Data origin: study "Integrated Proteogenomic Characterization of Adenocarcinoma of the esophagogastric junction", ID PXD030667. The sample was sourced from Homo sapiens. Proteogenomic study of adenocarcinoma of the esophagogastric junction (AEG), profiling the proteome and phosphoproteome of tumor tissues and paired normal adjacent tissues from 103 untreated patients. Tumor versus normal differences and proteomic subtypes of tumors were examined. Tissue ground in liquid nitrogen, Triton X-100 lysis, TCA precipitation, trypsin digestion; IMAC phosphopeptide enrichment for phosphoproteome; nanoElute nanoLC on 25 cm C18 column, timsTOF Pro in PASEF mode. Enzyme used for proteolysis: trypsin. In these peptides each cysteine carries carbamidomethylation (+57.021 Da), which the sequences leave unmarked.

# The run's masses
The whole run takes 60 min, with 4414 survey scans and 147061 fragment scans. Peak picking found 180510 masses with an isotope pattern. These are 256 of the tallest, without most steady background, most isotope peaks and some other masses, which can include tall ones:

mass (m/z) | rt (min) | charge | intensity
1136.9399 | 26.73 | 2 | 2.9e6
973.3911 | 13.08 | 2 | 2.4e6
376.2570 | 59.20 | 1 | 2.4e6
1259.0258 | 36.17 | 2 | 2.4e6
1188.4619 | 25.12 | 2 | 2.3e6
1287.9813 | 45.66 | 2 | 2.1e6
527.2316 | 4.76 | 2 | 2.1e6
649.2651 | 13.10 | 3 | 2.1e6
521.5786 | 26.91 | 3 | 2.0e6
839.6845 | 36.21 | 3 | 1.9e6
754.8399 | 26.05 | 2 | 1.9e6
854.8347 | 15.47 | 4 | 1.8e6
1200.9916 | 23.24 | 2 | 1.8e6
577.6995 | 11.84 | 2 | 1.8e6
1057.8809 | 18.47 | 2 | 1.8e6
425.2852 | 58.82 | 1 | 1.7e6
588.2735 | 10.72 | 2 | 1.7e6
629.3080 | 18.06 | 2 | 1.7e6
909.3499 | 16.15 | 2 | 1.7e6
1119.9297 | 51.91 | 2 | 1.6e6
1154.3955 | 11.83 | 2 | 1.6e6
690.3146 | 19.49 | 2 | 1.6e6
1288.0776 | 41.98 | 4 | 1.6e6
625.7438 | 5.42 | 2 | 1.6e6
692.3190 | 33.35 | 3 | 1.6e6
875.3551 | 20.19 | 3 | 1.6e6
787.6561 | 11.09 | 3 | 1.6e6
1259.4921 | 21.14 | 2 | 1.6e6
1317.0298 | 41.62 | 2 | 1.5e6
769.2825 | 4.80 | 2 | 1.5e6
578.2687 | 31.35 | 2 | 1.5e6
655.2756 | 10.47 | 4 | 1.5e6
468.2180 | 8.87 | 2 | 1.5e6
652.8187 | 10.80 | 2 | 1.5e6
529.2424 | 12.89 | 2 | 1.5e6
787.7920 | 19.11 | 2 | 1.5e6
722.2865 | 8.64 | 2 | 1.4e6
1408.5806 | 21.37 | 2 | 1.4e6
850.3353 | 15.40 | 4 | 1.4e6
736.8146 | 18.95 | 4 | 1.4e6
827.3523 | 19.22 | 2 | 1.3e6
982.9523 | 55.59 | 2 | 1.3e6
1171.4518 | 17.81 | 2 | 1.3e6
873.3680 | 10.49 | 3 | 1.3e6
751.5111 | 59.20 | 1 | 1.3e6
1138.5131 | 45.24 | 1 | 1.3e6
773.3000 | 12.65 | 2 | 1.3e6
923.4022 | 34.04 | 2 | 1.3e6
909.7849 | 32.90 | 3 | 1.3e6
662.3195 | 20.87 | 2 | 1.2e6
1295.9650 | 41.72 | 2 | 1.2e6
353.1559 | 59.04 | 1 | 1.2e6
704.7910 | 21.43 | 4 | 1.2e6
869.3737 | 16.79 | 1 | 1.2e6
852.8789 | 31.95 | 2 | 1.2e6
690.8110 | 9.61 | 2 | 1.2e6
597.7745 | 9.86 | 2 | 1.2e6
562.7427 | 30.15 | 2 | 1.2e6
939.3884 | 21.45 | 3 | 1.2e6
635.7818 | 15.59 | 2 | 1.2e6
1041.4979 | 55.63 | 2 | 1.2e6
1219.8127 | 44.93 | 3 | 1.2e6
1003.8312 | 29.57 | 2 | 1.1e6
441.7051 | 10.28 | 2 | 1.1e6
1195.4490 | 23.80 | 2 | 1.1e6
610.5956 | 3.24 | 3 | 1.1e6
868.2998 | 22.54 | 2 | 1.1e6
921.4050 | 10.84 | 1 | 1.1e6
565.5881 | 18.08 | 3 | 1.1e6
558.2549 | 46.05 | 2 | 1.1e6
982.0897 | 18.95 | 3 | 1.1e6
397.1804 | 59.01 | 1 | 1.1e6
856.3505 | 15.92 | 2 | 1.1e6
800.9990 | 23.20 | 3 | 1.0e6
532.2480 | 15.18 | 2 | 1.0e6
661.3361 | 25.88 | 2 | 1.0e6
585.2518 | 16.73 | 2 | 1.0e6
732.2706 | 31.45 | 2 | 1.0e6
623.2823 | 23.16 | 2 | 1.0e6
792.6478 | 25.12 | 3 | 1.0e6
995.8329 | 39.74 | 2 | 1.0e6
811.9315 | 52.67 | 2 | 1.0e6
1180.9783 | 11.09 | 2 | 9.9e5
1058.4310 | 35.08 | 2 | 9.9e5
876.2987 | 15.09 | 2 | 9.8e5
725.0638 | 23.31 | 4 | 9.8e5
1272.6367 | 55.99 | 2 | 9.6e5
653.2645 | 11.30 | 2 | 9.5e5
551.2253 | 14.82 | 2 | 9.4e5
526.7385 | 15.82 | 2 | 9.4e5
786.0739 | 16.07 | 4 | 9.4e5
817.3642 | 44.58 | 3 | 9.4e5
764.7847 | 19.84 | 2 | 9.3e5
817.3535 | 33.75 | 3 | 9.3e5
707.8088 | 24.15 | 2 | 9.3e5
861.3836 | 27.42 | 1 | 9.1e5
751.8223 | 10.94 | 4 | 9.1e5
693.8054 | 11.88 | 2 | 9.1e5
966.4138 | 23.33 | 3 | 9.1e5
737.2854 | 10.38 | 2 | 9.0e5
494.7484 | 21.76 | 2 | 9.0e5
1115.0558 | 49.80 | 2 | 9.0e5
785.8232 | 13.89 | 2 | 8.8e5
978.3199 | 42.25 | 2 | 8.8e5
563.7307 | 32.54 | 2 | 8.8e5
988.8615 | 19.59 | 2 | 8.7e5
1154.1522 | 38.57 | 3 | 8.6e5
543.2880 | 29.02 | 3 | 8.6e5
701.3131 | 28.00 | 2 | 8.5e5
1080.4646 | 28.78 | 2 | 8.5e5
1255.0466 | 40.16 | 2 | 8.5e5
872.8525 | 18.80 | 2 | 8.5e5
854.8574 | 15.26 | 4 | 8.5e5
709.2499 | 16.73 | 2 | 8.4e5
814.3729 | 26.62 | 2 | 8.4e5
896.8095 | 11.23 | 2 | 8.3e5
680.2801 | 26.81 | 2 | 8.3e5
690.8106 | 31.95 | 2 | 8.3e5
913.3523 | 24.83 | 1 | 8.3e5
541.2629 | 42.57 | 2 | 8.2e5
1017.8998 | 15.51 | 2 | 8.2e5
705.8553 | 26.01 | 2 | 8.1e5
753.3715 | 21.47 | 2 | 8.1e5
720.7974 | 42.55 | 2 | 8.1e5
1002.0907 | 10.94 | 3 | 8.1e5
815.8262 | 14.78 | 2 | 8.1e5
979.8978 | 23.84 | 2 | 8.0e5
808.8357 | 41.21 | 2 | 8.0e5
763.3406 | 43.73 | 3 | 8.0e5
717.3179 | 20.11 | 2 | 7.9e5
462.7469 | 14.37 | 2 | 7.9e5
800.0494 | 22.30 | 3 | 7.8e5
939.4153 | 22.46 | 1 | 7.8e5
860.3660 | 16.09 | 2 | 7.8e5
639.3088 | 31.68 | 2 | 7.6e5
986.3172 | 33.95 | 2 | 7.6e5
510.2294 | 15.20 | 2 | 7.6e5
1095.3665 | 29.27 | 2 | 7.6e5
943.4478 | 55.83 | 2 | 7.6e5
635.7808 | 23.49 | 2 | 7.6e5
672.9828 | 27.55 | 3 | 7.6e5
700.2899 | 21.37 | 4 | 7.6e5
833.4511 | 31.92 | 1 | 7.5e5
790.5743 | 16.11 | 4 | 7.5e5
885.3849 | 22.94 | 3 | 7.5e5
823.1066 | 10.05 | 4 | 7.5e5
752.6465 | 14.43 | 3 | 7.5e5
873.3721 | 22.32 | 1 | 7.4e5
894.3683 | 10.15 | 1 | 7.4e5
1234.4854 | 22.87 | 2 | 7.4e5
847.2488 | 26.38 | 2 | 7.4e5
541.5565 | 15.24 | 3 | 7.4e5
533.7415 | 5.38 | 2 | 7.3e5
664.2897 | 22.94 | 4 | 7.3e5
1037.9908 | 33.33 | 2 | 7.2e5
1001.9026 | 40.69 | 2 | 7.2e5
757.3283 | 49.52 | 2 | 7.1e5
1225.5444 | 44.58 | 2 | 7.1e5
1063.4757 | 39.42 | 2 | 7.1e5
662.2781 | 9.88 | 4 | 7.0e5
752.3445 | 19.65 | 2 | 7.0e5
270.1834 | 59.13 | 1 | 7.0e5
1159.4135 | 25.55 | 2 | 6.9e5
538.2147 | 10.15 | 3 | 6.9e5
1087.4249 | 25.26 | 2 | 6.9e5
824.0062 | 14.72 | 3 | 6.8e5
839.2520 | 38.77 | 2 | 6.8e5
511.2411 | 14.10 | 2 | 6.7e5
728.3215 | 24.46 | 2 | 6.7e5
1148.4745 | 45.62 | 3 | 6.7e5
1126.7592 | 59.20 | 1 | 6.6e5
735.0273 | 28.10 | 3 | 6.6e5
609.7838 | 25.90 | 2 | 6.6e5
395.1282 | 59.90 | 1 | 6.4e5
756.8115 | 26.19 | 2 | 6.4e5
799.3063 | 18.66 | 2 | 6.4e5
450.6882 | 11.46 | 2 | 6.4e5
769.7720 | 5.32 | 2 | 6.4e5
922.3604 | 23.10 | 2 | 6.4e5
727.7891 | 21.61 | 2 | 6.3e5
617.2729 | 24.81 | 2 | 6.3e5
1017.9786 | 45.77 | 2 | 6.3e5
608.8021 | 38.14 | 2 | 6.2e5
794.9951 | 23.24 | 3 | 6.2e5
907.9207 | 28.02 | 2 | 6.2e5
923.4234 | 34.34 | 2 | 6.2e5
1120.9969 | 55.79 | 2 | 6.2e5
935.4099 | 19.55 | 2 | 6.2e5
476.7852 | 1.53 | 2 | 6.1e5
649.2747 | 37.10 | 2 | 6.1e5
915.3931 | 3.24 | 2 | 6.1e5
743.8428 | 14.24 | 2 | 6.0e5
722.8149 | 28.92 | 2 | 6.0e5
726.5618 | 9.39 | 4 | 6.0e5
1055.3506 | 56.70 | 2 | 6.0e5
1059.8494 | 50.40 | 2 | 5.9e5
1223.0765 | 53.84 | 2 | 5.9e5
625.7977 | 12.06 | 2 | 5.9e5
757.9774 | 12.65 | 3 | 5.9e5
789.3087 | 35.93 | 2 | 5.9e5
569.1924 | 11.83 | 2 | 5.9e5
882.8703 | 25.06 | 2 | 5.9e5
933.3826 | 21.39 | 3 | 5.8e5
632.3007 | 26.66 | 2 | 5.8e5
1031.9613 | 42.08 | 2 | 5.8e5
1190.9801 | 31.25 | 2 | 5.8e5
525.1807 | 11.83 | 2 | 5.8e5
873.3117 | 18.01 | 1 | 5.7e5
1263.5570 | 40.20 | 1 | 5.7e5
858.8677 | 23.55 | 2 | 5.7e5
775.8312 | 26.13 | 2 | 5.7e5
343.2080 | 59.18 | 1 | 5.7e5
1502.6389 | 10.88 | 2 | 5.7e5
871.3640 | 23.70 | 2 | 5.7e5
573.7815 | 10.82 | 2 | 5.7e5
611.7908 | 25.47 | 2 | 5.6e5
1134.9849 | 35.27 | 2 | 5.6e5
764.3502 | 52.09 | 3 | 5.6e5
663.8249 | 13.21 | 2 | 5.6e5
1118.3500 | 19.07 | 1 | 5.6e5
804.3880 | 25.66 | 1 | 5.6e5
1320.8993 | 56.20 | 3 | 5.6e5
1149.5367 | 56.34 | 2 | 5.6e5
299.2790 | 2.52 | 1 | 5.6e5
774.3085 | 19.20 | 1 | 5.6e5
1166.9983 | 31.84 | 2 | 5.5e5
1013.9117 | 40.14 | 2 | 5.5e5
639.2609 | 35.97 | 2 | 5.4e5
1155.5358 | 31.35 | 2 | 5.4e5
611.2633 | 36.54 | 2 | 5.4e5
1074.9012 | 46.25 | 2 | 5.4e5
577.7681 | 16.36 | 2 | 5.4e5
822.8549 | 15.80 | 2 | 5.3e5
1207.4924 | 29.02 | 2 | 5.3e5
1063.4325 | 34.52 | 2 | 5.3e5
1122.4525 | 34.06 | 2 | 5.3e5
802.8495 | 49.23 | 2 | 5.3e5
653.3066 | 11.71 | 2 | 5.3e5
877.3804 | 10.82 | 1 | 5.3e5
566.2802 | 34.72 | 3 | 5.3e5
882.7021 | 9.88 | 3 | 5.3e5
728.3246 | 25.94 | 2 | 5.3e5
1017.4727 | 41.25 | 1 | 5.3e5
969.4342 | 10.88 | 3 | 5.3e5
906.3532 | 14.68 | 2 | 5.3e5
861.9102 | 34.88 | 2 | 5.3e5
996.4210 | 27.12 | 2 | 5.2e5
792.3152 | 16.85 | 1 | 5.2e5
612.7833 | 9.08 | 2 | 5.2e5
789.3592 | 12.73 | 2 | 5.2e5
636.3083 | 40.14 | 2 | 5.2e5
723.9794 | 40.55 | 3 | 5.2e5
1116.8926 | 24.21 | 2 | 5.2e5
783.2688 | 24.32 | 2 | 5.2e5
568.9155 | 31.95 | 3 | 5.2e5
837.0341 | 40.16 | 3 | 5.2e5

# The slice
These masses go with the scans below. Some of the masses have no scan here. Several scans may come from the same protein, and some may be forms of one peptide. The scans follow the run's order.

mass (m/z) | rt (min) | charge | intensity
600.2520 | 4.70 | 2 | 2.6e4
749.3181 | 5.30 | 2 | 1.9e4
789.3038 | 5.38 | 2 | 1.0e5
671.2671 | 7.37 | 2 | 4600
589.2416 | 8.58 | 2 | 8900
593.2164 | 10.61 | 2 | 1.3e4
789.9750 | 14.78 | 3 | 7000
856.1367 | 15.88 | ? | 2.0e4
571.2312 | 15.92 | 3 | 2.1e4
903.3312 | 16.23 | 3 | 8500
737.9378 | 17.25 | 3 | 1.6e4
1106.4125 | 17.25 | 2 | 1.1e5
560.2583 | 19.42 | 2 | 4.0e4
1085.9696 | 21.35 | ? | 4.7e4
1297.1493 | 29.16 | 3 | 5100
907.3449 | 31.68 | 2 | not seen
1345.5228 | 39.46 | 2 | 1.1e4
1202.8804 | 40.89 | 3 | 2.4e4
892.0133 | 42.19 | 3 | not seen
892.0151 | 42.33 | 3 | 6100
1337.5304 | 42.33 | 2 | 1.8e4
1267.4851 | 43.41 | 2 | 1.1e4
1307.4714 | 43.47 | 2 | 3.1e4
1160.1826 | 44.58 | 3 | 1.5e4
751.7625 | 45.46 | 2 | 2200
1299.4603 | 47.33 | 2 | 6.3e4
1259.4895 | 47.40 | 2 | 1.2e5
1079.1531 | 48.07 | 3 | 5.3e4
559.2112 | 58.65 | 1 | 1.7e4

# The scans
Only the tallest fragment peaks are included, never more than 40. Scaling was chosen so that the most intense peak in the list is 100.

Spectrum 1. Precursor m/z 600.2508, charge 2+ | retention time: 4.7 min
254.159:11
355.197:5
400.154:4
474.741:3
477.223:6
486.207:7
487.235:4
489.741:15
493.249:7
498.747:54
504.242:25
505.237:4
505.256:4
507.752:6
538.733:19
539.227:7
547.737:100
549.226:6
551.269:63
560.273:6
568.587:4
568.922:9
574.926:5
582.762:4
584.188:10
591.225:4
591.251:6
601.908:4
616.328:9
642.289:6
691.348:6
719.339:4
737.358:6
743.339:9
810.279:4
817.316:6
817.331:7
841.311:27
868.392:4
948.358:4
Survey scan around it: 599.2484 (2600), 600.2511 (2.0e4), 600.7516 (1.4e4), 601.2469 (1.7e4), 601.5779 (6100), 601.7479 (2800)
Peptide: MDRT(+79.97)PEKDK
Probability correct: 0.30
From: E3 ubiquitin-protein ligase RBBP6 (RBBP6, Q7Z6E9), if the peptide is right
What each peak is: 355.197 is internal-PEK | 477.223 is y7²⁺ | 486.207 is b4-H3PO4 | 551.269 is parent-H3PO4²⁺ | 584.188 is b4 | 591.251 is parent-H2O²⁺ | 616.328 is y5 | 810.279 is b6

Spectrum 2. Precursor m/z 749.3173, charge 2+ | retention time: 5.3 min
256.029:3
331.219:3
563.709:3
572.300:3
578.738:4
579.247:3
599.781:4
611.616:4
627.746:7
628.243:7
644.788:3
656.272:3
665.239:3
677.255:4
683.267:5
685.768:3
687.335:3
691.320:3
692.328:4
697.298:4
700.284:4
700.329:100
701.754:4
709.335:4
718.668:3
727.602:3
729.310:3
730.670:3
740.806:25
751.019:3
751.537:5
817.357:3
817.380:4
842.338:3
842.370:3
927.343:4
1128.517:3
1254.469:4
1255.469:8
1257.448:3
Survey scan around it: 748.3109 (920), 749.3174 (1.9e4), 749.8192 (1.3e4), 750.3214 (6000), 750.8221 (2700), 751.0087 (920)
Peptide: RRSS(+79.97)DEDAAGEPK
Probability correct: 0.50
Also possible: RRS(+79.97)SDEDAAGEPK, 0.40
These differ only in where the modification sits.
From: DNA-directed RNA polymerase III subunit RPC3 (POLR3C, Q9BUI4)
What each peak is (top candidate): 572.300 is y6 | 627.746 is b11²⁺ | 628.243 is b11²⁺+i | 665.239 is b5-NH3 | 687.335 is y7 | 700.329 is parent-H3PO4²⁺ | 740.806 is parent-NH3²⁺ | 1254.469 is b11

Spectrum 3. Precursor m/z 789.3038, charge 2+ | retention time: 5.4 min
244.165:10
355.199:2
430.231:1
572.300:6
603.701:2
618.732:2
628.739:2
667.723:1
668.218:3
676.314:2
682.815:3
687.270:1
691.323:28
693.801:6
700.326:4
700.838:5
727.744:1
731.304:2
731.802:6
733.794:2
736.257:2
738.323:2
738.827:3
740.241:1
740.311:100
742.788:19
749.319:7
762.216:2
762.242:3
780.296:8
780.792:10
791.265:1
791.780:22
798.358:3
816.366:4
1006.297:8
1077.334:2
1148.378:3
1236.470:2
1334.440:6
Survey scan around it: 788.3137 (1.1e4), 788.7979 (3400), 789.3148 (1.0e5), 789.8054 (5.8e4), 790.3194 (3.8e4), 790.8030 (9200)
Peptide: RRS(+79.97)S(+79.97)DEDAAGEPK
Probability correct: 0.90
From: DNA-directed RNA polymerase III subunit RPC3 (POLR3C, Q9BUI4)
What each peak is: 244.165 is y2 | 355.199 is y3-H2O | 430.231 is y4 | 572.300 is y6 | 618.732 is b11-H3PO4²⁺ | 667.723 is b11²⁺ | 740.311 is parent-H3PO4²⁺ | 762.242 is b5 | 780.296 is parent-H2O²⁺ | 780.792 is parent-NH3²⁺ | 798.358 is y8-H2O | 816.366 is y8 | 1006.297 is b7 | 1077.334 is b8 | 1148.378 is b9 | 1236.470 is b11-H3PO4 | 1334.440 is b11

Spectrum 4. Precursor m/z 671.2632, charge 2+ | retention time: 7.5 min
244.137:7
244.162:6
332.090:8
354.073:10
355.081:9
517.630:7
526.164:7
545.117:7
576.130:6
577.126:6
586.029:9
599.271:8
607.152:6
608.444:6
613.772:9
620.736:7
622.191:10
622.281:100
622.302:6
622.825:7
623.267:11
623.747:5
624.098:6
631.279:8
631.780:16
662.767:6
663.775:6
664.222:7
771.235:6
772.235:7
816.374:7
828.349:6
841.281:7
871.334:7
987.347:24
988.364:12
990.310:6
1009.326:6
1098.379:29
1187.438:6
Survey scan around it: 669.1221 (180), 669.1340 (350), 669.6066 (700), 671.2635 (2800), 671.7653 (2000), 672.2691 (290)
Relative to scan 3, this peptide measures about 236.08 Da lighter. The peaks in common include scan 3's y2 and y8. Shifted by that mass: that scan's b5 to 526.164 (b4 here), b11 to 1098.379 (b10 here).
Peptide: RS(+79.97)SDEDAAGEPK
Probability correct: 0.90
From: DNA-directed RNA polymerase III subunit RPC3 (POLR3C, Q9BUI4)
What each peak is: 244.162 is y2 | 526.164 is b4 | 622.281 is parent-H3PO4²⁺ | 662.767 is parent-NH3²⁺ | 816.374 is y8 | 841.281 is b7 | 1098.379 is b10

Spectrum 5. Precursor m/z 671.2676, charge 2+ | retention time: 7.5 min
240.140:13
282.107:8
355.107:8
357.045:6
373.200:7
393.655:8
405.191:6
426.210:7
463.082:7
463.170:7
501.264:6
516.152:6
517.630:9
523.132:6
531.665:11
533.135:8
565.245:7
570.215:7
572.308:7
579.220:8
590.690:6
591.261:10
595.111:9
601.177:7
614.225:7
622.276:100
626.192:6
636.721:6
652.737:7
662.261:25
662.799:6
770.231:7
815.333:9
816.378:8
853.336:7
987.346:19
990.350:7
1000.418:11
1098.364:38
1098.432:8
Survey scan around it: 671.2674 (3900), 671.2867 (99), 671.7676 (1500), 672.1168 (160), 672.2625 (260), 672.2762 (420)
Relative to scan 3, this peptide measures about 236.07 Da lighter. The peaks in common include scan 3's y6 and y8. Moved by the same mass: that scan's b7 to 770.231 (b6 here), b11 to 1098.364 (b10 here).
Peptide: RSS(+79.97)DEDAAGEPK
Probability correct: 0.55
Also possible: RS(+79.97)SDEDAAGEPK, 0.35
These differ only in where the modification sits.
From: DNA-directed RNA polymerase III subunit RPC3 (POLR3C, Q9BUI4)
What each peak is (top candidate): 501.264 is y5 | 572.308 is y6 | 622.276 is parent-H3PO4²⁺ | 662.261 is parent-H2O²⁺ | 770.231 is b6 | 816.378 is y8 | 1000.418 is y10-H3PO4 | 1098.364 is b10

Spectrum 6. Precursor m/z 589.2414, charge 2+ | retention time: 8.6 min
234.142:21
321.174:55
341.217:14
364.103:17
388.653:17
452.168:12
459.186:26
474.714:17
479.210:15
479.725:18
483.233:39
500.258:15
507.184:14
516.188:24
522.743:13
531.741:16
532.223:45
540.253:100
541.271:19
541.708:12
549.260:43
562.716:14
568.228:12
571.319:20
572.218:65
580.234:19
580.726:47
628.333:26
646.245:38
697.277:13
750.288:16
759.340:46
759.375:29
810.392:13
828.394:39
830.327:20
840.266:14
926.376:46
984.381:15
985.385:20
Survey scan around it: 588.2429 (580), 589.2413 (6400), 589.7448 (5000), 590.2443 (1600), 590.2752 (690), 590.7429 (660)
Peptide: NHS(+79.97)MGHISSK
Probability correct: 0.99
From: WD repeat-containing protein 20 (WDR20, Q8TBZ3)
What each peak is: 234.142 is y2 | 321.174 is y3 | 364.103 is b6-NH3²⁺ | 452.168 is b4-H3PO4 | 483.233 is y9-H3PO4²⁺ | 507.184 is b9-H2O²⁺ | 516.188 is b9²⁺ | 532.223 is y9²⁺ | 540.253 is parent-H3PO4²⁺ | 571.319 is y5 | 580.234 is parent-H2O²⁺ | 580.726 is parent-NH3²⁺ | 628.333 is y6 | 646.245 is b6-H3PO4 | 759.340 is b7-H3PO4 | 759.375 is y7 | 828.394 is y8-H3PO4 | 840.266 is b7-NH3 | 926.376 is y8

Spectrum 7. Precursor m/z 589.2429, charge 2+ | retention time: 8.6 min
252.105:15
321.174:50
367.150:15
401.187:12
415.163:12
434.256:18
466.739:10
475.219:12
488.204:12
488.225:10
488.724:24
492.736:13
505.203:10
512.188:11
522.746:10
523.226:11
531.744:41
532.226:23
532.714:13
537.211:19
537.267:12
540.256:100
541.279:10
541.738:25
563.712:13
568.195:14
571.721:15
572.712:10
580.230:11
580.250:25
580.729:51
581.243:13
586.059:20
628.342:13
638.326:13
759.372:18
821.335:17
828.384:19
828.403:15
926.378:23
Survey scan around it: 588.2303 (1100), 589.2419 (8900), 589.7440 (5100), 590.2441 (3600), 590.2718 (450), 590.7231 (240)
The same precursor as scan 6 and at about the same time. The peaks in common include that scan's y3, y6, y7, y8 and y9²⁺.
Peptide: NHS(+79.97)MGHISSK
Probability correct: 0.99
From: WD repeat-containing protein 20 (WDR20, Q8TBZ3)
What each peak is: 252.105 is b2 | 321.174 is y3 | 434.256 is y4 | 523.226 is y9-H2O²⁺ | 532.226 is y9²⁺ | 540.256 is parent-H3PO4²⁺ | 580.230 is parent-H2O²⁺ | 580.729 is parent-NH3²⁺ | 628.342 is y6 | 759.372 is y7 | 828.403 is y8-H3PO4 | 926.378 is y8

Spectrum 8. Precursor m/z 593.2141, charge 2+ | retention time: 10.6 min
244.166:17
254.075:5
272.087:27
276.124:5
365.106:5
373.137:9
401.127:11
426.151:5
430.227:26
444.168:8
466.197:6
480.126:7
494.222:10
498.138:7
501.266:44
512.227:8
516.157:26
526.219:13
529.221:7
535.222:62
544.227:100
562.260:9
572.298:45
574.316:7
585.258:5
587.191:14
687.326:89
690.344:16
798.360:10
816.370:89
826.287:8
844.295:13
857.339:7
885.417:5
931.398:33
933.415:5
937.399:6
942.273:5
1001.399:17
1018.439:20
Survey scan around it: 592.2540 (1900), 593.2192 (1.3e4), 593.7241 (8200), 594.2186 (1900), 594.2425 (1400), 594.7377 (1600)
Compared with scan 4, this peptide measures about 156.10 Da lighter. Recurring here: that scan's y2 and y8. Shifted by that mass: that scan's b10 to 942.273 (b9 here).
Peptide: S(+79.97)SDEDAAGEPK
Probability correct: 0.85
Also possible: SS(+79.97)DEDAAGEPK, 0.15
These differ only in where the modification sits.
From: DNA-directed RNA polymerase III subunit RPC3 (POLR3C, Q9BUI4)
What each peak is (top candidate): 244.166 is y2 | 272.087 is b3-H3PO4 | 401.127 is b4-H3PO4 | 430.227 is y4 | 466.197 is y9²⁺ | 501.266 is y5 | 516.157 is b5-H3PO4 | 544.227 is parent-H3PO4²⁺ | 572.298 is y6 | 587.191 is b6-H3PO4 | 687.326 is y7 | 798.360 is y8-H2O | 816.370 is y8 | 844.295 is b9-H3PO4 | 931.398 is y9 | 942.273 is b9 | 1001.399 is y10-NH3 | 1018.439 is y10

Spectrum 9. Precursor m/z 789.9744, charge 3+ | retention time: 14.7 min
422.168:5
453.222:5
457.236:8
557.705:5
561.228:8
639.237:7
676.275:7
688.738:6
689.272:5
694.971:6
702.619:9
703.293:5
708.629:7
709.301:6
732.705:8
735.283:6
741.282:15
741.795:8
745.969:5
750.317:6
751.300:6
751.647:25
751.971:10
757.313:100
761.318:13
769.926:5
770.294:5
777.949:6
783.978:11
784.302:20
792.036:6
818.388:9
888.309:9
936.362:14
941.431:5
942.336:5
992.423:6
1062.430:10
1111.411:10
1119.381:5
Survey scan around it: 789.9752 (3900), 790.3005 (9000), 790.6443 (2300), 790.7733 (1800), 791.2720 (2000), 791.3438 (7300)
Peptide: REAYNDSS(+79.97)DEESSSHHGPGVQ
Probability correct: 0.35
Also possible: REAYNDS(+79.97)SDEESSSHHGPGVQ, 0.30; REAYNDSSDEESS(+79.97)SHHGPGVQ, 0.10; REAYNDSSDEES(+79.97)SSHHGPGVQ, 0.05
These differ only in where the modification sits.
From: DnaJ homolog subfamily A member 2 (DNAJA2, O60884), if the peptide is right
What each peak is (top candidate): 453.222 is y9²⁺ | 457.236 is y5 | 688.738 is b11²⁺ | 757.313 is parent-H3PO4³⁺ | 761.318 is y15-H3PO4²⁺ | 770.294 is b14-H3PO4²⁺ | 783.978 is parent-H2O³⁺ | 784.302 is parent-NH3³⁺ | 818.388 is y8 | 1062.430 is b20-H3PO4²⁺ | 1111.411 is b20²⁺

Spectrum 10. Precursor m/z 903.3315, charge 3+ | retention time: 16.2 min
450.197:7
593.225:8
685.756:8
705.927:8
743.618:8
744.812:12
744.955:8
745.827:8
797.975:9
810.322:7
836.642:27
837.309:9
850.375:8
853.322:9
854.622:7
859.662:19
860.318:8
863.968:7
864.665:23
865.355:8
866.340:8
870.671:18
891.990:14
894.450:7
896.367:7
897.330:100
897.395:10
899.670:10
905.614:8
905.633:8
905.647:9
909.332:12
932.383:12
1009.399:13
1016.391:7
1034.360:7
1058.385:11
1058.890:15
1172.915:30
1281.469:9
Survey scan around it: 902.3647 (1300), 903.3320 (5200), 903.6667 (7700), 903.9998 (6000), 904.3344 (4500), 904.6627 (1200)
Peptide: EAYNDS(+79.97)SDEESSSHHGPGVQCAHQ
Probability correct: 0.25
Also possible: EAYNDSS(+79.97)DEESSSHHGPGVQCAHQ, 0.25
These differ only in where the modification sits.
From: DnaJ homolog subfamily A member 2 (DNAJA2, O60884), if the peptide is right
What each peak is (top candidate): 593.225 is b5 | 744.812 is y14²⁺ | 860.318 is y23³⁺ | 865.355 is y16-NH3²⁺ | 870.671 is parent-H3PO4³⁺ | 897.330 is parent-H2O³⁺ | 1009.399 is y19-H3PO4²⁺ | 1058.385 is y19²⁺ | 1058.890 is y19²⁺+i | 1172.915 is y21²⁺ | 1281.469 is b23²⁺

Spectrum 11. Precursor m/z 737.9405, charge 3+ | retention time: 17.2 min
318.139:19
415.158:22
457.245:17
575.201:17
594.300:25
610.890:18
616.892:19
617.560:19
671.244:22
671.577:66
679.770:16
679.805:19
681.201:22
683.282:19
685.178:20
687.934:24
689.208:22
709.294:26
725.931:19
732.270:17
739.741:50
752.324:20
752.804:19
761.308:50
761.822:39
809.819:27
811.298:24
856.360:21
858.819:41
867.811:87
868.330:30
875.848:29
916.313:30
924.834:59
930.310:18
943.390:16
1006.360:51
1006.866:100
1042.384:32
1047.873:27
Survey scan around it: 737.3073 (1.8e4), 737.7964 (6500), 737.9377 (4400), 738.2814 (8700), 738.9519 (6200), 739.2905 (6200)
Peptide: EAYNDS(+79.97)SDEESSSHHGPGVQ
Probability correct: 0.25
Also possible: EAYNDSS(+79.97)DEESSSHHGPGVQ, 0.25; EAYNDSSDEESS(+79.97)SHHGPGVQ, 0.15; EAYNDSSDEESSS(+79.97)HHGPGVQ, 0.15
These differ only in where the modification sits.
From: DnaJ homolog subfamily A member 2 (DNAJA2, O60884), if the peptide is right
What each peak is (top candidate): 457.245 is y5 | 575.201 is b5-H2O | 594.300 is y6 | 616.892 is y17³⁺ | 671.244 is y18³⁺ | 683.282 is y13²⁺ | 732.270 is parent-NH3³⁺ | 761.308 is y15-H3PO4²⁺ | 858.819 is y16-H2O²⁺ | 867.811 is y16²⁺ | 875.848 is y17-H3PO4²⁺ | 916.313 is y17-NH3²⁺ | 924.834 is y17²⁺ | 1006.360 is y18²⁺ | 1006.866 is y18²⁺+i

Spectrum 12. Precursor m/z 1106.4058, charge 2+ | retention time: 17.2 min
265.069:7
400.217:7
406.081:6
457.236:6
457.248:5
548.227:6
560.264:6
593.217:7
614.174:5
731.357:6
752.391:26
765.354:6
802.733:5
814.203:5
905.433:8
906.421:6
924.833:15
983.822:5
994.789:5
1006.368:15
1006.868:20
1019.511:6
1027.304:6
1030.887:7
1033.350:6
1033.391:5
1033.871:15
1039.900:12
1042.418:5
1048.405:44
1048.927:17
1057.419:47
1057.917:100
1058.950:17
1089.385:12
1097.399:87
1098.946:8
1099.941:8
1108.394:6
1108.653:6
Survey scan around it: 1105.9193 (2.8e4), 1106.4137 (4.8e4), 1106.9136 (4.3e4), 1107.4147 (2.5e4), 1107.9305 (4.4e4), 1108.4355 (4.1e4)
Peptide: EAYNDSSDEES(+79.97)SSHHGPGVQ
Probability correct: 0.35
Also possible: EAYNDS(+79.97)SDEESSSHHGPGVQ, 0.15; EAYNDSS(+79.97)DEESSSHHGPGVQ, 0.15; EAYNDSSDEESSS(+79.97)HHGPGVQ, 0.10
These differ only in where the modification sits.
From: DnaJ homolog subfamily A member 2 (DNAJA2, O60884), if the peptide is right
What each peak is (top candidate): 400.217 is y4 | 457.236 is y5 | 593.217 is b5 | 731.357 is y7 | 905.433 is y9 | 924.833 is y17²⁺ | 983.822 is b18²⁺ | 1006.368 is y18²⁺ | 1006.868 is y18²⁺+i | 1033.391 is b19²⁺ | 1057.419 is parent-H3PO4²⁺ | 1057.917 is parent-H3PO4²⁺+i | 1097.399 is parent-H2O²⁺

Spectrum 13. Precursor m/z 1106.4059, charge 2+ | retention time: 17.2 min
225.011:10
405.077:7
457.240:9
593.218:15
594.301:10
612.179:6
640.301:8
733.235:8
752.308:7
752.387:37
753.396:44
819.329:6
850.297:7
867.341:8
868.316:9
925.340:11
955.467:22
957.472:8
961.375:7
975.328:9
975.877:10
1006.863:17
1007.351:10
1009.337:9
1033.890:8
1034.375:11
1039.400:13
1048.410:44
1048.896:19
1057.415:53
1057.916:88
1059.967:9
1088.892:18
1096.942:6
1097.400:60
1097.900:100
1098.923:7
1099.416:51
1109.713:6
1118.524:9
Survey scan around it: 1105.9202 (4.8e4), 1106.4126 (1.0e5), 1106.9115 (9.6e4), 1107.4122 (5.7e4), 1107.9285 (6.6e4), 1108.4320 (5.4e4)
Peptide: EAYNDSSDEESSS(+79.97)HHGPGVQ
Probability correct: 0.25
Also possible: EAYNDSSDEESS(+79.97)SHHGPGVQ, 0.15; EAYNDSSDEES(+79.97)SSHHGPGVQ, 0.10
These differ only in where the modification sits.
From: DnaJ homolog subfamily A member 2 (DNAJA2, O60884), if the peptide is right
What each peak is (top candidate): 457.240 is y5 | 593.218 is b5 | 594.301 is y6 | 975.328 is b18-NH3²⁺ | 1057.415 is parent-H3PO4²⁺ | 1057.916 is parent-H3PO4²⁺+i | 1097.400 is parent-H2O²⁺ | 1097.900 is parent-NH3²⁺

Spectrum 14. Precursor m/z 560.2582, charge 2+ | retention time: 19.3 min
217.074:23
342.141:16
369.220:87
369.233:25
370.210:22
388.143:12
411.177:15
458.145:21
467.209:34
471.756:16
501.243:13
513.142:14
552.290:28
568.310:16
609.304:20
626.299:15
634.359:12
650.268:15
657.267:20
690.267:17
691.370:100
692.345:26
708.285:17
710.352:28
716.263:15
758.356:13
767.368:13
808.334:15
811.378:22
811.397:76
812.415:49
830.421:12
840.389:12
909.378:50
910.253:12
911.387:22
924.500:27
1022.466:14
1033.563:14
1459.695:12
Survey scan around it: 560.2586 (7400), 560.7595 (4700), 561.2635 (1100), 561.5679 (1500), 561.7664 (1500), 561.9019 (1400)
Peptide: PITTGNS(+79.97)PPR
Probability correct: 0.90
What each peak is: 369.220 is y3 | 552.290 is y5-H3PO4 | 609.304 is y6-H3PO4 | 650.268 is y5 | 690.267 is y6-NH3 | 710.352 is y7-H3PO4 | 808.334 is y7 | 811.397 is y8-H3PO4 | 909.378 is y8 | 924.500 is y9-H3PO4 | 1022.466 is y9

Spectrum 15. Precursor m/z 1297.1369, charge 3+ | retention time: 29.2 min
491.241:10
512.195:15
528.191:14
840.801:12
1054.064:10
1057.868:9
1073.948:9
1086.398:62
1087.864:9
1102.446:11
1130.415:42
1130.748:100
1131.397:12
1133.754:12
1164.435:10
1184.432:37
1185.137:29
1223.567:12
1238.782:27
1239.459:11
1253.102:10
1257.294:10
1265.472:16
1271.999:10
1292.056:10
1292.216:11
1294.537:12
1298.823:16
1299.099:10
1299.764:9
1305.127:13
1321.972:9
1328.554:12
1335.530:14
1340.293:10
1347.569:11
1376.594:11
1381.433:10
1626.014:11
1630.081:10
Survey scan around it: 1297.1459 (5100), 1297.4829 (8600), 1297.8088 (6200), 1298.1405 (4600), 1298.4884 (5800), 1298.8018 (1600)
Peptide: none found

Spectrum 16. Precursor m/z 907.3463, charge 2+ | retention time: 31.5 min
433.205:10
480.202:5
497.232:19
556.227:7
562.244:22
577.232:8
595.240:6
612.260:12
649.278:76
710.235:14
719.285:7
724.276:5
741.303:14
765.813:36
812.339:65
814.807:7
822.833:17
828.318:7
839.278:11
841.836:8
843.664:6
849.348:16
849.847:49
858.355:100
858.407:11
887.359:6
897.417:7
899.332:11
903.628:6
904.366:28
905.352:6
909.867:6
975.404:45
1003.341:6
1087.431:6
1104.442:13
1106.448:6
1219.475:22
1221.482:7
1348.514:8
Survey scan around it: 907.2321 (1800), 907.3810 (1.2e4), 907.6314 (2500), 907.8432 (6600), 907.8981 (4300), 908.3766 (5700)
Peptide: ANLS(+79.97)EDEYYSEEER
Probability correct: 0.99
From: Lysine-specific histone demethylase 1A (KDM1A, O60341)
What each peak is: 433.205 is y3 | 497.232 is b5-H3PO4 | 562.244 is y4 | 612.260 is b6-H3PO4 | 649.278 is y5 | 710.235 is b6 | 741.303 is b7-H3PO4 | 765.813 is y12-H3PO4²⁺ | 812.339 is y6 | 814.807 is y12²⁺ | 822.833 is y13-H3PO4²⁺ | 839.278 is b7 | 858.355 is parent-H3PO4²⁺ | 904.366 is b8-H3PO4 | 975.404 is y7 | 1087.431 is y8-NH3 | 1104.442 is y8 | 1219.475 is y9 | 1348.514 is y10

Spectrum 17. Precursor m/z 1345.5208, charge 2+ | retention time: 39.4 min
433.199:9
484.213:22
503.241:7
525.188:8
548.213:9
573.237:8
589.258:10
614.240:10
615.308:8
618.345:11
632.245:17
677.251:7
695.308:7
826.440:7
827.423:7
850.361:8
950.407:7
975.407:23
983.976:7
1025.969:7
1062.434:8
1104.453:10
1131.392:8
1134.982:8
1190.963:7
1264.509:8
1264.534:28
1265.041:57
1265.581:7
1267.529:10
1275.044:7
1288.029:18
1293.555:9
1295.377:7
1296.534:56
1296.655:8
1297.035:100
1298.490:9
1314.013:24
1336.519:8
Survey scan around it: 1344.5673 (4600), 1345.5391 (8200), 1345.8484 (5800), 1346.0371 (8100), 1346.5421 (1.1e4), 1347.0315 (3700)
Against scan 16, the neutral mass is about 876.35 Da heavier. The peaks in common include that scan's y3, y7 and y8.
Peptide: REM(+15.99)DESLANLS(+79.97)EDEYYSEEER
Probability correct: 0.65
Also possible: REM(+15.99)DES(+79.97)LANLSEDEYYSEEER, 0.20
These differ only in where the modification sits.
From: Lysine-specific histone demethylase 1A (KDM1A, O60341)
What each peak is (top candidate): 433.199 is y3 | 484.213 is b4-CH4SO | 548.213 is b4 | 632.245 is y5-NH3 | 677.251 is b5 | 975.407 is y7 | 1062.434 is b9 | 1104.453 is y8 | 1296.534 is parent-H3PO4²⁺ | 1297.035 is parent-H3PO4²⁺+i | 1336.519 is parent-H2O²⁺

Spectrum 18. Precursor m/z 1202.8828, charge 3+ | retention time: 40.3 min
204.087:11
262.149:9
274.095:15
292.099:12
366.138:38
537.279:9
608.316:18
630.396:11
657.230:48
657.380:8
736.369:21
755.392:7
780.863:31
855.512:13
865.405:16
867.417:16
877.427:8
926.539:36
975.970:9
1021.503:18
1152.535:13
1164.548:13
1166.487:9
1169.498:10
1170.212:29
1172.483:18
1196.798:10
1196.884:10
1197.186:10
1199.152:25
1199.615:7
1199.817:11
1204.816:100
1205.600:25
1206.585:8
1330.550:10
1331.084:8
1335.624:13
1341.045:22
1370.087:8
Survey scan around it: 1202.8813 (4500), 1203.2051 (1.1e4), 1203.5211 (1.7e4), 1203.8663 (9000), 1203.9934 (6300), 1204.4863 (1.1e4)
Peptide: KLPPPPPQAPPEEENES(+79.97)EPEEPSGVEGAAFQSR
Probability correct: 0.90
From: Lysine-specific histone demethylase 1A (KDM1A, O60341)
What each peak is: 262.149 is y2 | 537.279 is y4 | 608.316 is y5 | 630.396 is b6 | 736.369 is y7 | 780.863 is y15²⁺ | 855.512 is b8 | 865.405 is y8 | 867.417 is b16-NH3²⁺ | 926.539 is b9 | 1021.503 is y10 | 1152.535 is b21-H3PO4²⁺ | 1170.212 is parent-H3PO4³⁺ | 1196.884 is parent-H2O³⁺ | 1197.186 is parent-NH3³⁺ | 1205.600 is y12 | 1341.045 is y24²⁺

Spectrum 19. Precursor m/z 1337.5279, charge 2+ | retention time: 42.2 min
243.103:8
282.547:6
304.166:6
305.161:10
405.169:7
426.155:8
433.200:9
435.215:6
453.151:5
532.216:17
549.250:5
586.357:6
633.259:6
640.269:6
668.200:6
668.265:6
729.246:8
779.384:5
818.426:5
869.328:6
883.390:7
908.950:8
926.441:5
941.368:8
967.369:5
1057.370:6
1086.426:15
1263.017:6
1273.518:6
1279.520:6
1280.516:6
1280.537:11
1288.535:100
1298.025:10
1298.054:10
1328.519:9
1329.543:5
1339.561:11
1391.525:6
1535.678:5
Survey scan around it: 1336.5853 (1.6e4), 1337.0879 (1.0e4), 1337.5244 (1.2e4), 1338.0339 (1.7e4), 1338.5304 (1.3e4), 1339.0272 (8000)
Peptide: REMDESLANLSEDEYYS(+79.97)EEER
Probability correct: 0.75
From: Lysine-specific histone demethylase 1A (KDM1A, O60341), if the peptide is right
What each peak is: 304.166 is y2 | 433.200 is y3 | 532.216 is b4 | 729.246 is y5 | 1086.426 is y8-H3PO4 | 1288.535 is parent-H3PO4²⁺ | 1328.519 is parent-H2O²⁺

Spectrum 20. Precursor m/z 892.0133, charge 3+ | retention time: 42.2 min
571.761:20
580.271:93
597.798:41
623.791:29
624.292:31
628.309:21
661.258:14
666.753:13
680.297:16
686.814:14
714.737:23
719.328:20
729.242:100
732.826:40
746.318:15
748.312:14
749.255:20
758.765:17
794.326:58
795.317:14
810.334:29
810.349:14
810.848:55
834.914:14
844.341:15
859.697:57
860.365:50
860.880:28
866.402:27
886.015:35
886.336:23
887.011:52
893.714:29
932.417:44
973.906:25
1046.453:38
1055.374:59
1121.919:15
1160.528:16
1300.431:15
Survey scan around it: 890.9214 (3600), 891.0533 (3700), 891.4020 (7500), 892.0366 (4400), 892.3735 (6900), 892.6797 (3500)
Peptide: REMDESLANLSEDEYYS(+79.97)EEER
Probability correct: 0.90
From: Lysine-specific histone demethylase 1A (KDM1A, O60341)
What each peak is: 571.761 is b10-NH3²⁺ | 580.271 is b10²⁺ | 623.791 is b11²⁺ | 624.292 is b11²⁺+i | 661.258 is b5 | 714.737 is y10²⁺ | 729.242 is y5 | 749.255 is y11-H2O²⁺ | 794.326 is y6-H3PO4 | 810.349 is b14²⁺ | 844.341 is b7-NH3 | 886.015 is parent-H2O³⁺ | 886.336 is parent-NH3³⁺ | 932.417 is b8 | 1046.453 is b9 | 1055.374 is y7

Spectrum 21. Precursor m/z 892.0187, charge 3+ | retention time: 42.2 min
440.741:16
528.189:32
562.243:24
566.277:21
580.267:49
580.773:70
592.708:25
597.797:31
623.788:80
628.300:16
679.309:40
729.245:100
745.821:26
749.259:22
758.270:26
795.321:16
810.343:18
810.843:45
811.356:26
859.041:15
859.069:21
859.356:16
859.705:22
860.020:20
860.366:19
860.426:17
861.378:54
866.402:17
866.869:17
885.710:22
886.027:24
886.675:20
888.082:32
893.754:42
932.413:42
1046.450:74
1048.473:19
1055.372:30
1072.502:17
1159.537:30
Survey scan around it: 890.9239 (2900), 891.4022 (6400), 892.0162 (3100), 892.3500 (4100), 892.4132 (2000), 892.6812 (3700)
The same precursor as scan 20 and at about the same time. Recurring here: scan 20's b8, b9, b10²⁺, b11²⁺, b14²⁺, y5 and y7.
Peptide: REMDESLANLSEDEYYS(+79.97)EEER
Probability correct: 0.75
Also possible: REMDESLANLSEDEY(+79.97)YSEEER, 0.10
These differ only in where the modification sits.
From: Lysine-specific histone demethylase 1A (KDM1A, O60341)
What each peak is (top candidate): 528.189 is y7²⁺ | 562.243 is y4 | 580.267 is b10²⁺ | 580.773 is b10²⁺+i | 592.708 is y8²⁺ | 623.788 is b11²⁺ | 679.309 is b12-H2O²⁺ | 729.245 is y5 | 745.821 is b13²⁺ | 749.259 is y11-H2O²⁺ | 758.270 is y11²⁺ | 810.343 is b14²⁺ | 859.356 is parent-H3PO4³⁺ | 861.378 is b7 | 886.027 is parent-H2O³⁺ | 932.413 is b8 | 1046.450 is b9 | 1055.372 is y7 | 1159.537 is b10

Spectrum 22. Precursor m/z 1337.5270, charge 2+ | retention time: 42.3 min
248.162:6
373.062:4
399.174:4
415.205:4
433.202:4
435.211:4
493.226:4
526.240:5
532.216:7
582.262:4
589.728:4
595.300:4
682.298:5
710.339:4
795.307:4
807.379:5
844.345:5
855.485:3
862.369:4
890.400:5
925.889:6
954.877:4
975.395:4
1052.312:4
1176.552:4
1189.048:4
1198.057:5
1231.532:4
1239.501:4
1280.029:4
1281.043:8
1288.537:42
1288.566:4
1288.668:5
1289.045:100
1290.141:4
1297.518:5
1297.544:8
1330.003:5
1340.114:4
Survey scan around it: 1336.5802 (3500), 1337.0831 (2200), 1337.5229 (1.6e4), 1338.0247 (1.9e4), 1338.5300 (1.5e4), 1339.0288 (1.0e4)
Peptide: REMDES(+79.97)LANLSEDEYYSEEER
Probability correct: 0.40
Also possible: REMDESLANLS(+79.97)EDEYYSEEER, 0.15
These differ only in where the modification sits.
From: Lysine-specific histone demethylase 1A (KDM1A, O60341), if the peptide is right
What each peak is (top candidate): 399.174 is b3-H2O | 433.202 is y3 | 532.216 is b4 | 795.307 is y6-NH3 | 975.395 is y7 | 1239.501 is b10 | 1288.537 is parent-H3PO4²⁺ | 1289.045 is parent-H3PO4²⁺+i

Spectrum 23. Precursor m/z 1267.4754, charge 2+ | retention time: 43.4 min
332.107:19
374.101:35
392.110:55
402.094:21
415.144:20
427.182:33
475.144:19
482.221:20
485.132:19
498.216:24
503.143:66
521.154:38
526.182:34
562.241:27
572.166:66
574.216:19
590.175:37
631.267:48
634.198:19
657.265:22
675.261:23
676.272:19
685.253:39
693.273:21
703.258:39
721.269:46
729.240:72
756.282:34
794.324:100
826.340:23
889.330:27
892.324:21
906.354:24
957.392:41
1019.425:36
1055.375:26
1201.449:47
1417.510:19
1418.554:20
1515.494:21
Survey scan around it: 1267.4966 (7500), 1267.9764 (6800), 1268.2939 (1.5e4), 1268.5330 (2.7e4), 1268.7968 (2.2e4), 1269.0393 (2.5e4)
Against scan 20, this peptide measures about 140.08 Da lighter. The peaks in common include that scan's y5 and y7. Moved by the same mass: that scan's b9 to 906.354 (b8 here).
Peptide: EM(+15.99)DESLANLSEDEYYS(+79.97)EEER
Probability correct: 0.99
From: Lysine-specific histone demethylase 1A (KDM1A, O60341)
What each peak is: 332.107 is internal-DES | 374.101 is b3-H2O | 392.110 is b3 | 503.143 is b4-H2O | 521.154 is b4 | 562.241 is y4 | 590.175 is b5-H2O | 631.267 is y5-H3PO4 | 657.265 is b6-CH4SO | 693.273 is a6 | 703.258 is b6-H2O | 721.269 is b6 | 729.240 is y5 | 794.324 is y6-H3PO4 | 889.330 is b8-NH3 | 892.324 is y6 | 906.354 is b8 | 957.392 is y7-H3PO4 | 1019.425 is b9 | 1055.375 is y7 | 1201.449 is y9-H3PO4 | 1515.494 is y11

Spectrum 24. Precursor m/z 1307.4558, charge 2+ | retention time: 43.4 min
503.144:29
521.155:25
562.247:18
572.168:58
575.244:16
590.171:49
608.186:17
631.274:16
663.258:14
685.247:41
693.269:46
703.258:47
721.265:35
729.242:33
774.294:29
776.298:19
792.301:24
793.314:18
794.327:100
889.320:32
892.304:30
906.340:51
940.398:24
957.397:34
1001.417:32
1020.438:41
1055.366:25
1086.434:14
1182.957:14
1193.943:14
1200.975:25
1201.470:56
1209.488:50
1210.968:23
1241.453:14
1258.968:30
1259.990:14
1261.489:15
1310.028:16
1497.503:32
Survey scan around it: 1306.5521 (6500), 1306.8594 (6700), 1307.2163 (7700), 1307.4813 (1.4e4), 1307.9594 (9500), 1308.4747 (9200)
Against scan 23, this peptide measures about 79.96 Da heavier. Recurring here: scan 23's b4, b6, b8, y4, y5, y6 and y7.
Peptide: EM(+15.99)DESLANLS(+79.97)EDEYYS(+79.97)EEER
Probability correct: 0.99
From: Lysine-specific histone demethylase 1A (KDM1A, O60341)
What each peak is: 503.144 is b4-H2O | 521.155 is b4 | 562.247 is y4 | 590.171 is b5-H2O | 608.186 is b5 | 631.274 is y5-H3PO4 | 693.269 is a6 | 703.258 is b6-H2O | 721.265 is b6 | 729.242 is y5 | 774.294 is b7-H2O | 792.301 is b7 | 794.327 is y6-H3PO4 | 889.320 is b8-NH3 | 892.304 is y6 | 906.340 is b8 | 957.397 is y7-H3PO4 | 1001.417 is b9-H2O | 1055.366 is y7 | 1086.434 is y8-H3PO4 | 1193.943 is y19-H3PO4²⁺ | 1201.470 is y9-H3PO4 | 1497.503 is y11-H3PO4

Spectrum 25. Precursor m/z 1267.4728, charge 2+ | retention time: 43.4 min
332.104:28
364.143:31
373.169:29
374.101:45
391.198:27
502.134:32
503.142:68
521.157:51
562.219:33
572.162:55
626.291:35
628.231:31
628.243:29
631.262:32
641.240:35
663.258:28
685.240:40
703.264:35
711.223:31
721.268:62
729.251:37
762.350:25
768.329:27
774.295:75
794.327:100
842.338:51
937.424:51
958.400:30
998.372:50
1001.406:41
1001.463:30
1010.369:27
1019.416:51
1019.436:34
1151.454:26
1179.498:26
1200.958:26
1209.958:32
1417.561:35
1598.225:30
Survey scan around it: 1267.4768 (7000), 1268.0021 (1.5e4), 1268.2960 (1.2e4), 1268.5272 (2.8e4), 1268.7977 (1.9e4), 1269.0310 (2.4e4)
The same precursor as scan 23 and at about the same time. Shared peaks include that scan's b4, b6, b9 and y5.
Peptide: EM(+15.99)DESLANLSEDEYYS(+79.97)EEER
Probability correct: 0.90
From: Lysine-specific histone demethylase 1A (KDM1A, O60341)
What each peak is: 374.101 is b3-H2O | 503.142 is b4-H2O | 521.157 is b4 | 631.262 is y5-H3PO4 | 703.264 is b6-H2O | 711.223 is y5-H2O | 721.268 is b6 | 729.251 is y5 | 774.295 is b7-H2O | 794.327 is y6-H3PO4 | 958.400 is y16-H3PO4²⁺ | 1001.406 is b9-H2O | 1019.436 is b9 | 1417.561 is y11-H3PO4

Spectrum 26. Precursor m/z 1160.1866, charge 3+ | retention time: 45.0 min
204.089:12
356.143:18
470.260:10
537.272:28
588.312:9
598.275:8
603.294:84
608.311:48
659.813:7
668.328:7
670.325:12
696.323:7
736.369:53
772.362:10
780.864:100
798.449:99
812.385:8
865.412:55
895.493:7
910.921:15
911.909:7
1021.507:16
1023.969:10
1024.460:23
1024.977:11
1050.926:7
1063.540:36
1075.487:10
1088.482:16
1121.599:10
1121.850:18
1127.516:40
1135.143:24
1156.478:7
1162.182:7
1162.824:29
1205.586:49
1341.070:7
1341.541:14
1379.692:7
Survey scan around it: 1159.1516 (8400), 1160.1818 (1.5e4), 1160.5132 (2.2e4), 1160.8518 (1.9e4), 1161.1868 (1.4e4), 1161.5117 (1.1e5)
Against scan 18, the neutral mass is about 128.09 Da lighter. The peaks in common include that scan's y4, y5, y7, y8, y10, y12 and y15²⁺. Shifted by that mass: that scan's b9 to 798.449 (b8 here).
Peptide: LPPPPPQAPPEEENES(+79.97)EPEEPSGVEGAAFQSR
Probability correct: 0.90
From: Lysine-specific histone demethylase 1A (KDM1A, O60341)
What each peak is: 356.143 is internal-PEE | 537.272 is y4 | 588.312 is internal-PPPPQA | 603.294 is y12²⁺ | 608.311 is y5 | 736.369 is y7 | 772.362 is y15-NH3²⁺ | 780.864 is y15²⁺ | 798.449 is b8 | 865.412 is y8 | 895.493 is b9 | 1021.507 is y10 | 1121.599 is b11 | 1127.516 is parent-H3PO4³⁺ | 1205.586 is y12 | 1379.692 is b13

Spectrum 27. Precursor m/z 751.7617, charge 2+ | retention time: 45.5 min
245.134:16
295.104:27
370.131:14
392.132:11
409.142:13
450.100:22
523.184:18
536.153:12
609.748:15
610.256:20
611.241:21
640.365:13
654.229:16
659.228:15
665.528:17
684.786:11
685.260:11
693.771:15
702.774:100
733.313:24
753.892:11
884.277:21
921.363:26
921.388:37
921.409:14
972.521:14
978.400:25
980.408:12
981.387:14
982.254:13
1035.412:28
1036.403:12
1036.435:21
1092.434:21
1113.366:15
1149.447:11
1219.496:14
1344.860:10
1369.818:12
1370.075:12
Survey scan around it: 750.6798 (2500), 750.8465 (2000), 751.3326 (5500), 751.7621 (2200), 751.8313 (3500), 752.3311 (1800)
Peptide: EGS(+79.97)GGGGGMDDIFSH
Probability correct: 0.99
From: DnaJ homolog subfamily A member 2 (DNAJA2, O60884)
What each peak is: 370.131 is b5-H3PO4 | 450.100 is b5-H2O | 609.748 is y13-H3PO4²⁺ | 702.774 is parent-H3PO4²⁺ | 733.313 is y6 | 921.388 is y8 | 978.400 is y9 | 982.254 is b11-H2O | 1035.412 is y10 | 1092.434 is y11 | 1113.366 is b12 | 1149.447 is y12

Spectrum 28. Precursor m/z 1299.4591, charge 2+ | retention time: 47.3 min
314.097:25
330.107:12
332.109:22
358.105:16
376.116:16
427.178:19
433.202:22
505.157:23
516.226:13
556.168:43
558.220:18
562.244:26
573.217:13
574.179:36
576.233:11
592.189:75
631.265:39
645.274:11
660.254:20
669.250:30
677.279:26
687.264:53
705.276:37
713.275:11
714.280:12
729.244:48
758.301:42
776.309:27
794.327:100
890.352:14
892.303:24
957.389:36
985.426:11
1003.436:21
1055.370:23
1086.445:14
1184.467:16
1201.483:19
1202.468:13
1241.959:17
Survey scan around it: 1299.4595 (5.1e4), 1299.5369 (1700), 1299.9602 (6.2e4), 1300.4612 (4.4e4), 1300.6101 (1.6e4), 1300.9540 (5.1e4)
Relative to scan 24, the neutral mass is about 15.99 Da lighter. Recurring here: scan 24's y4, y5, y6 and y7. Shifted by that mass: that scan's b4 to 505.157, b5 to 592.189, b6 to 705.276, b7 to 776.309, b8 to 890.352.
Peptide: EMDESLANLS(+79.97)EDEYYS(+79.97)EEER
Probability correct: 0.99
From: Lysine-specific histone demethylase 1A (KDM1A, O60341)
What each peak is: 314.097 is internal-DES-H2O | 332.109 is internal-DES | 358.105 is b3-H2O | 376.116 is b3 | 433.202 is y3 | 505.157 is b4 | 562.244 is y4 | 574.179 is b5-H2O | 592.189 is b5 | 631.265 is y5-H3PO4 | 677.279 is a6 | 687.264 is b6-H2O | 705.276 is b6 | 729.244 is y5 | 758.301 is b7-H2O | 776.309 is b7 | 794.327 is y6-H3PO4 | 890.352 is b8 | 892.303 is y6 | 957.389 is y7-H3PO4 | 985.426 is b9-H2O | 1003.436 is b9 | 1055.370 is y7

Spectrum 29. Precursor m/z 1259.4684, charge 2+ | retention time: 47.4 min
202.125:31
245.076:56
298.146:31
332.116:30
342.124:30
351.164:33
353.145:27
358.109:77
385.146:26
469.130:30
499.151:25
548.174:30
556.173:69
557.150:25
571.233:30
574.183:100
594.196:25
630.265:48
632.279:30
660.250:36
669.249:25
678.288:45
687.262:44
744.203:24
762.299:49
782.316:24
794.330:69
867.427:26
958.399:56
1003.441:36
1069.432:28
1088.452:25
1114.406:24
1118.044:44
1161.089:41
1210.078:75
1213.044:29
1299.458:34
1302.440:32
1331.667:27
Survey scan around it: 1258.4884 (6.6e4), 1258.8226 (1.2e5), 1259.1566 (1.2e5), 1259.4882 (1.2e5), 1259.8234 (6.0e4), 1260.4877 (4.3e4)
Peptide: EMDESLANLSEDEYYS(+79.97)EEER
Probability correct: 0.60
From: Lysine-specific histone demethylase 1A (KDM1A, O60341), if the peptide is right
What each peak is: 358.109 is b3-H2O | 574.183 is b5-H2O | 687.262 is b6-H2O | 794.330 is y6-H3PO4 | 958.399 is y16-H3PO4²⁺ | 1003.441 is b9 | 1299.458 is y9

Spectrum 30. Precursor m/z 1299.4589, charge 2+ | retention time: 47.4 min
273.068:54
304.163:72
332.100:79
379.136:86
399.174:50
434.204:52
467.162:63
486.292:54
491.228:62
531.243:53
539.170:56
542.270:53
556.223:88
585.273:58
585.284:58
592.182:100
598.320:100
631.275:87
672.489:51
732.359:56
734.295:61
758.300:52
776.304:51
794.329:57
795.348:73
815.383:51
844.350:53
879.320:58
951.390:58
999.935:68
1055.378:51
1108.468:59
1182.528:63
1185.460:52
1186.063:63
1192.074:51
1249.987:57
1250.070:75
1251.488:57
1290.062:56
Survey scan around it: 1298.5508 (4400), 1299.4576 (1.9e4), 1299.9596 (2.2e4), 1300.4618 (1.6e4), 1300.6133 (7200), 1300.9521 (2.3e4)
The same precursor as scan 28 and at about the same time. The peaks in common include scan 28's b5, b7 and y7.
Peptide: EMDESLANLS(+79.97)EDEYYS(+79.97)EEER
Probability correct: 0.80
Also possible: EMDES(+79.97)LANLSEDEYYS(+79.97)EEER, 0.05
These differ only in where the modification sits.
From: Lysine-specific histone demethylase 1A (KDM1A, O60341)
What each peak is (top candidate): 304.163 is y2 | 592.182 is b5 | 631.275 is y5-H3PO4 | 758.300 is b7-H2O | 776.304 is b7 | 794.329 is y6-H3PO4 | 1055.378 is y7

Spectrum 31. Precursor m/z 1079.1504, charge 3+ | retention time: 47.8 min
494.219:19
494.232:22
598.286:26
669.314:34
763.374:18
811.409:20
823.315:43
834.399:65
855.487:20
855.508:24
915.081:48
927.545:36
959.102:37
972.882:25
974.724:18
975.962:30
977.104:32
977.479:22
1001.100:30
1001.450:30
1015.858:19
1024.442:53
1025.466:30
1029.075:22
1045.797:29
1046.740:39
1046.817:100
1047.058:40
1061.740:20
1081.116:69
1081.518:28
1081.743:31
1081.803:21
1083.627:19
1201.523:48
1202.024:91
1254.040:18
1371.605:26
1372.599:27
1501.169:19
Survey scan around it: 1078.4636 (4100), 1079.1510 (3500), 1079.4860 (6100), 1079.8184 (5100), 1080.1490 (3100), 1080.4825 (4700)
Compared with scan 18, this peptide measures about 371.20 Da lighter. The peaks in common include that scan's b8. Moved by the same mass: that scan's y8 to 494.219 (y5 here), y12 to 834.399 (y9 here).
Peptide: KLPPPPPQAPPEEENES(+79.97)EPEEPSGVEGAAF
Probability correct: 0.60
From: Lysine-specific histone demethylase 1A (KDM1A, O60341), if the peptide is right
What each peak is: 494.219 is y5 | 811.409 is b15²⁺ | 834.399 is y9 | 855.508 is b8 | 1201.523 is b21²⁺ | 1202.024 is b21²⁺+i | 1371.605 is b25²⁺

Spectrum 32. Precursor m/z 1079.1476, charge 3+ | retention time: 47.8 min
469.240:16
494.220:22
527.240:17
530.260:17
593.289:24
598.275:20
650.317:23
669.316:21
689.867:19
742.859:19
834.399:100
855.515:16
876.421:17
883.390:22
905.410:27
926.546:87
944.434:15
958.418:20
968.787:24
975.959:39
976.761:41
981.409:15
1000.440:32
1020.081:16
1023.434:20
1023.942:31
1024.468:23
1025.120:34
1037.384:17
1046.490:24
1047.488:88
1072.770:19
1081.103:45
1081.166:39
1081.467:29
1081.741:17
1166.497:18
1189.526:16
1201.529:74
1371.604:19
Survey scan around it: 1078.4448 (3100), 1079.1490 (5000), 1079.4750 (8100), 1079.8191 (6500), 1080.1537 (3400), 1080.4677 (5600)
Against scan 18, this peptide measures about 371.21 Da lighter. Recurring here: scan 18's b8 and b9. Shifted by that mass: that scan's y12 to 834.399 (y9 here).
Peptide: KLPPPPPQAPPEEENES(+79.97)EPEEPSGVEGAAF
Probability correct: 0.90
From: Lysine-specific histone demethylase 1A (KDM1A, O60341)
What each peak is: 494.220 is y5 | 527.240 is internal-PSGVEG | 593.289 is y6 | 650.317 is y7 | 689.867 is b13²⁺ | 834.399 is y9 | 855.515 is b8 | 926.546 is b9 | 1023.942 is b18²⁺ | 1046.490 is parent-H3PO4³⁺ | 1189.526 is y12 | 1201.529 is b21²⁺ | 1371.604 is b25²⁺

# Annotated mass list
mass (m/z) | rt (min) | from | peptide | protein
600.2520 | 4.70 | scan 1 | MDRT(+79.97)PEKDK (only a guess) | RBBP6, if the peptide is right
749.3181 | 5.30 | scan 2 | RRSS(+79.97)DEDAAGEPK (site uncertain) | POLR3C
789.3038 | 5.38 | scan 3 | RRS(+79.97)S(+79.97)DEDAAGEPK | POLR3C
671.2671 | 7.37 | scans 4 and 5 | RS(+79.97)SDEDAAGEPK | POLR3C
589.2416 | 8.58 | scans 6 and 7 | NHS(+79.97)MGHISSK | WDR20
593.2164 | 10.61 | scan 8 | S(+79.97)SDEDAAGEPK (site uncertain) | POLR3C
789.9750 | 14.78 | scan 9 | REAYNDSS(+79.97)DEESSSHHGPGVQ (only a guess) | DNAJA2, if the peptide is right
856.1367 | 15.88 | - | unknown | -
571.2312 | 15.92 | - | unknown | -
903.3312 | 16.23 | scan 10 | EAYNDS(+79.97)SDEESSSHHGPGVQCAHQ (only a guess) | DNAJA2, if the peptide is right
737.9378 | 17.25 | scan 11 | EAYNDS(+79.97)SDEESSSHHGPGVQ (only a guess) | DNAJA2, if the peptide is right
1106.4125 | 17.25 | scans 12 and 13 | EAYNDSSDEES(+79.97)SSHHGPGVQ (only a guess) | DNAJA2, if the peptide is right
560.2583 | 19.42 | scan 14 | PITTGNS(+79.97)PPR | -
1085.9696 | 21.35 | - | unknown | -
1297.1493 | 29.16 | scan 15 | unknown | -
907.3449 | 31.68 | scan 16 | ANLS(+79.97)EDEYYSEEER | KDM1A
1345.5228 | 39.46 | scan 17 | REM(+15.99)DESLANLS(+79.97)EDEYYSEEER (site uncertain) | KDM1A
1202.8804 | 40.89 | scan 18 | KLPPPPPQAPPEEENES(+79.97)EPEEPSGVEGAAFQSR | KDM1A
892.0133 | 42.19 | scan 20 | REMDESLANLSEDEYYS(+79.97)EEER | KDM1A
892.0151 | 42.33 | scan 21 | REMDESLANLSEDEYYS(+79.97)EEER (site uncertain) | KDM1A
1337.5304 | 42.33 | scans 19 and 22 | REMDESLANLSEDEYYS(+79.97)EEER (uncertain) | KDM1A, if the peptide is right
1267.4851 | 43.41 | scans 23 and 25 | EM(+15.99)DESLANLSEDEYYS(+79.97)EEER | KDM1A
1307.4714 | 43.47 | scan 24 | EM(+15.99)DESLANLS(+79.97)EDEYYS(+79.97)EEER | KDM1A
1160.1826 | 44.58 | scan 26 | LPPPPPQAPPEEENES(+79.97)EPEEPSGVEGAAFQSR | KDM1A
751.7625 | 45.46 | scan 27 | EGS(+79.97)GGGGGMDDIFSH | DNAJA2
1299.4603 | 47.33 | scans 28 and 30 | EMDESLANLS(+79.97)EDEYYS(+79.97)EEER | KDM1A
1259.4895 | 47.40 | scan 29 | EMDESLANLSEDEYYS(+79.97)EEER (uncertain) | KDM1A, if the peptide is right
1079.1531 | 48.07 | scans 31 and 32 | KLPPPPPQAPPEEENES(+79.97)EPEEPSGVEGAAF | KDM1A
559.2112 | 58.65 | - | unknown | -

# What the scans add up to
- Scans 2, 3, 4, 5 and 8: 3 peptides of DNA-directed RNA polymerase III subunit RPC3 (POLR3C, Q9BUI4). These scans cover residues 202-214 of its 534 residues.
- Scans 16, 17, 18, 20, 21, 23, 24, 25, 26, 28, 30 and 32: 6 peptides of Lysine-specific histone demethylase 1A (KDM1A, O60341). These scans cover residues 121-141 and 150-182 of its 852 residues. Scans 19, 22, 29 and 31 may belong here too.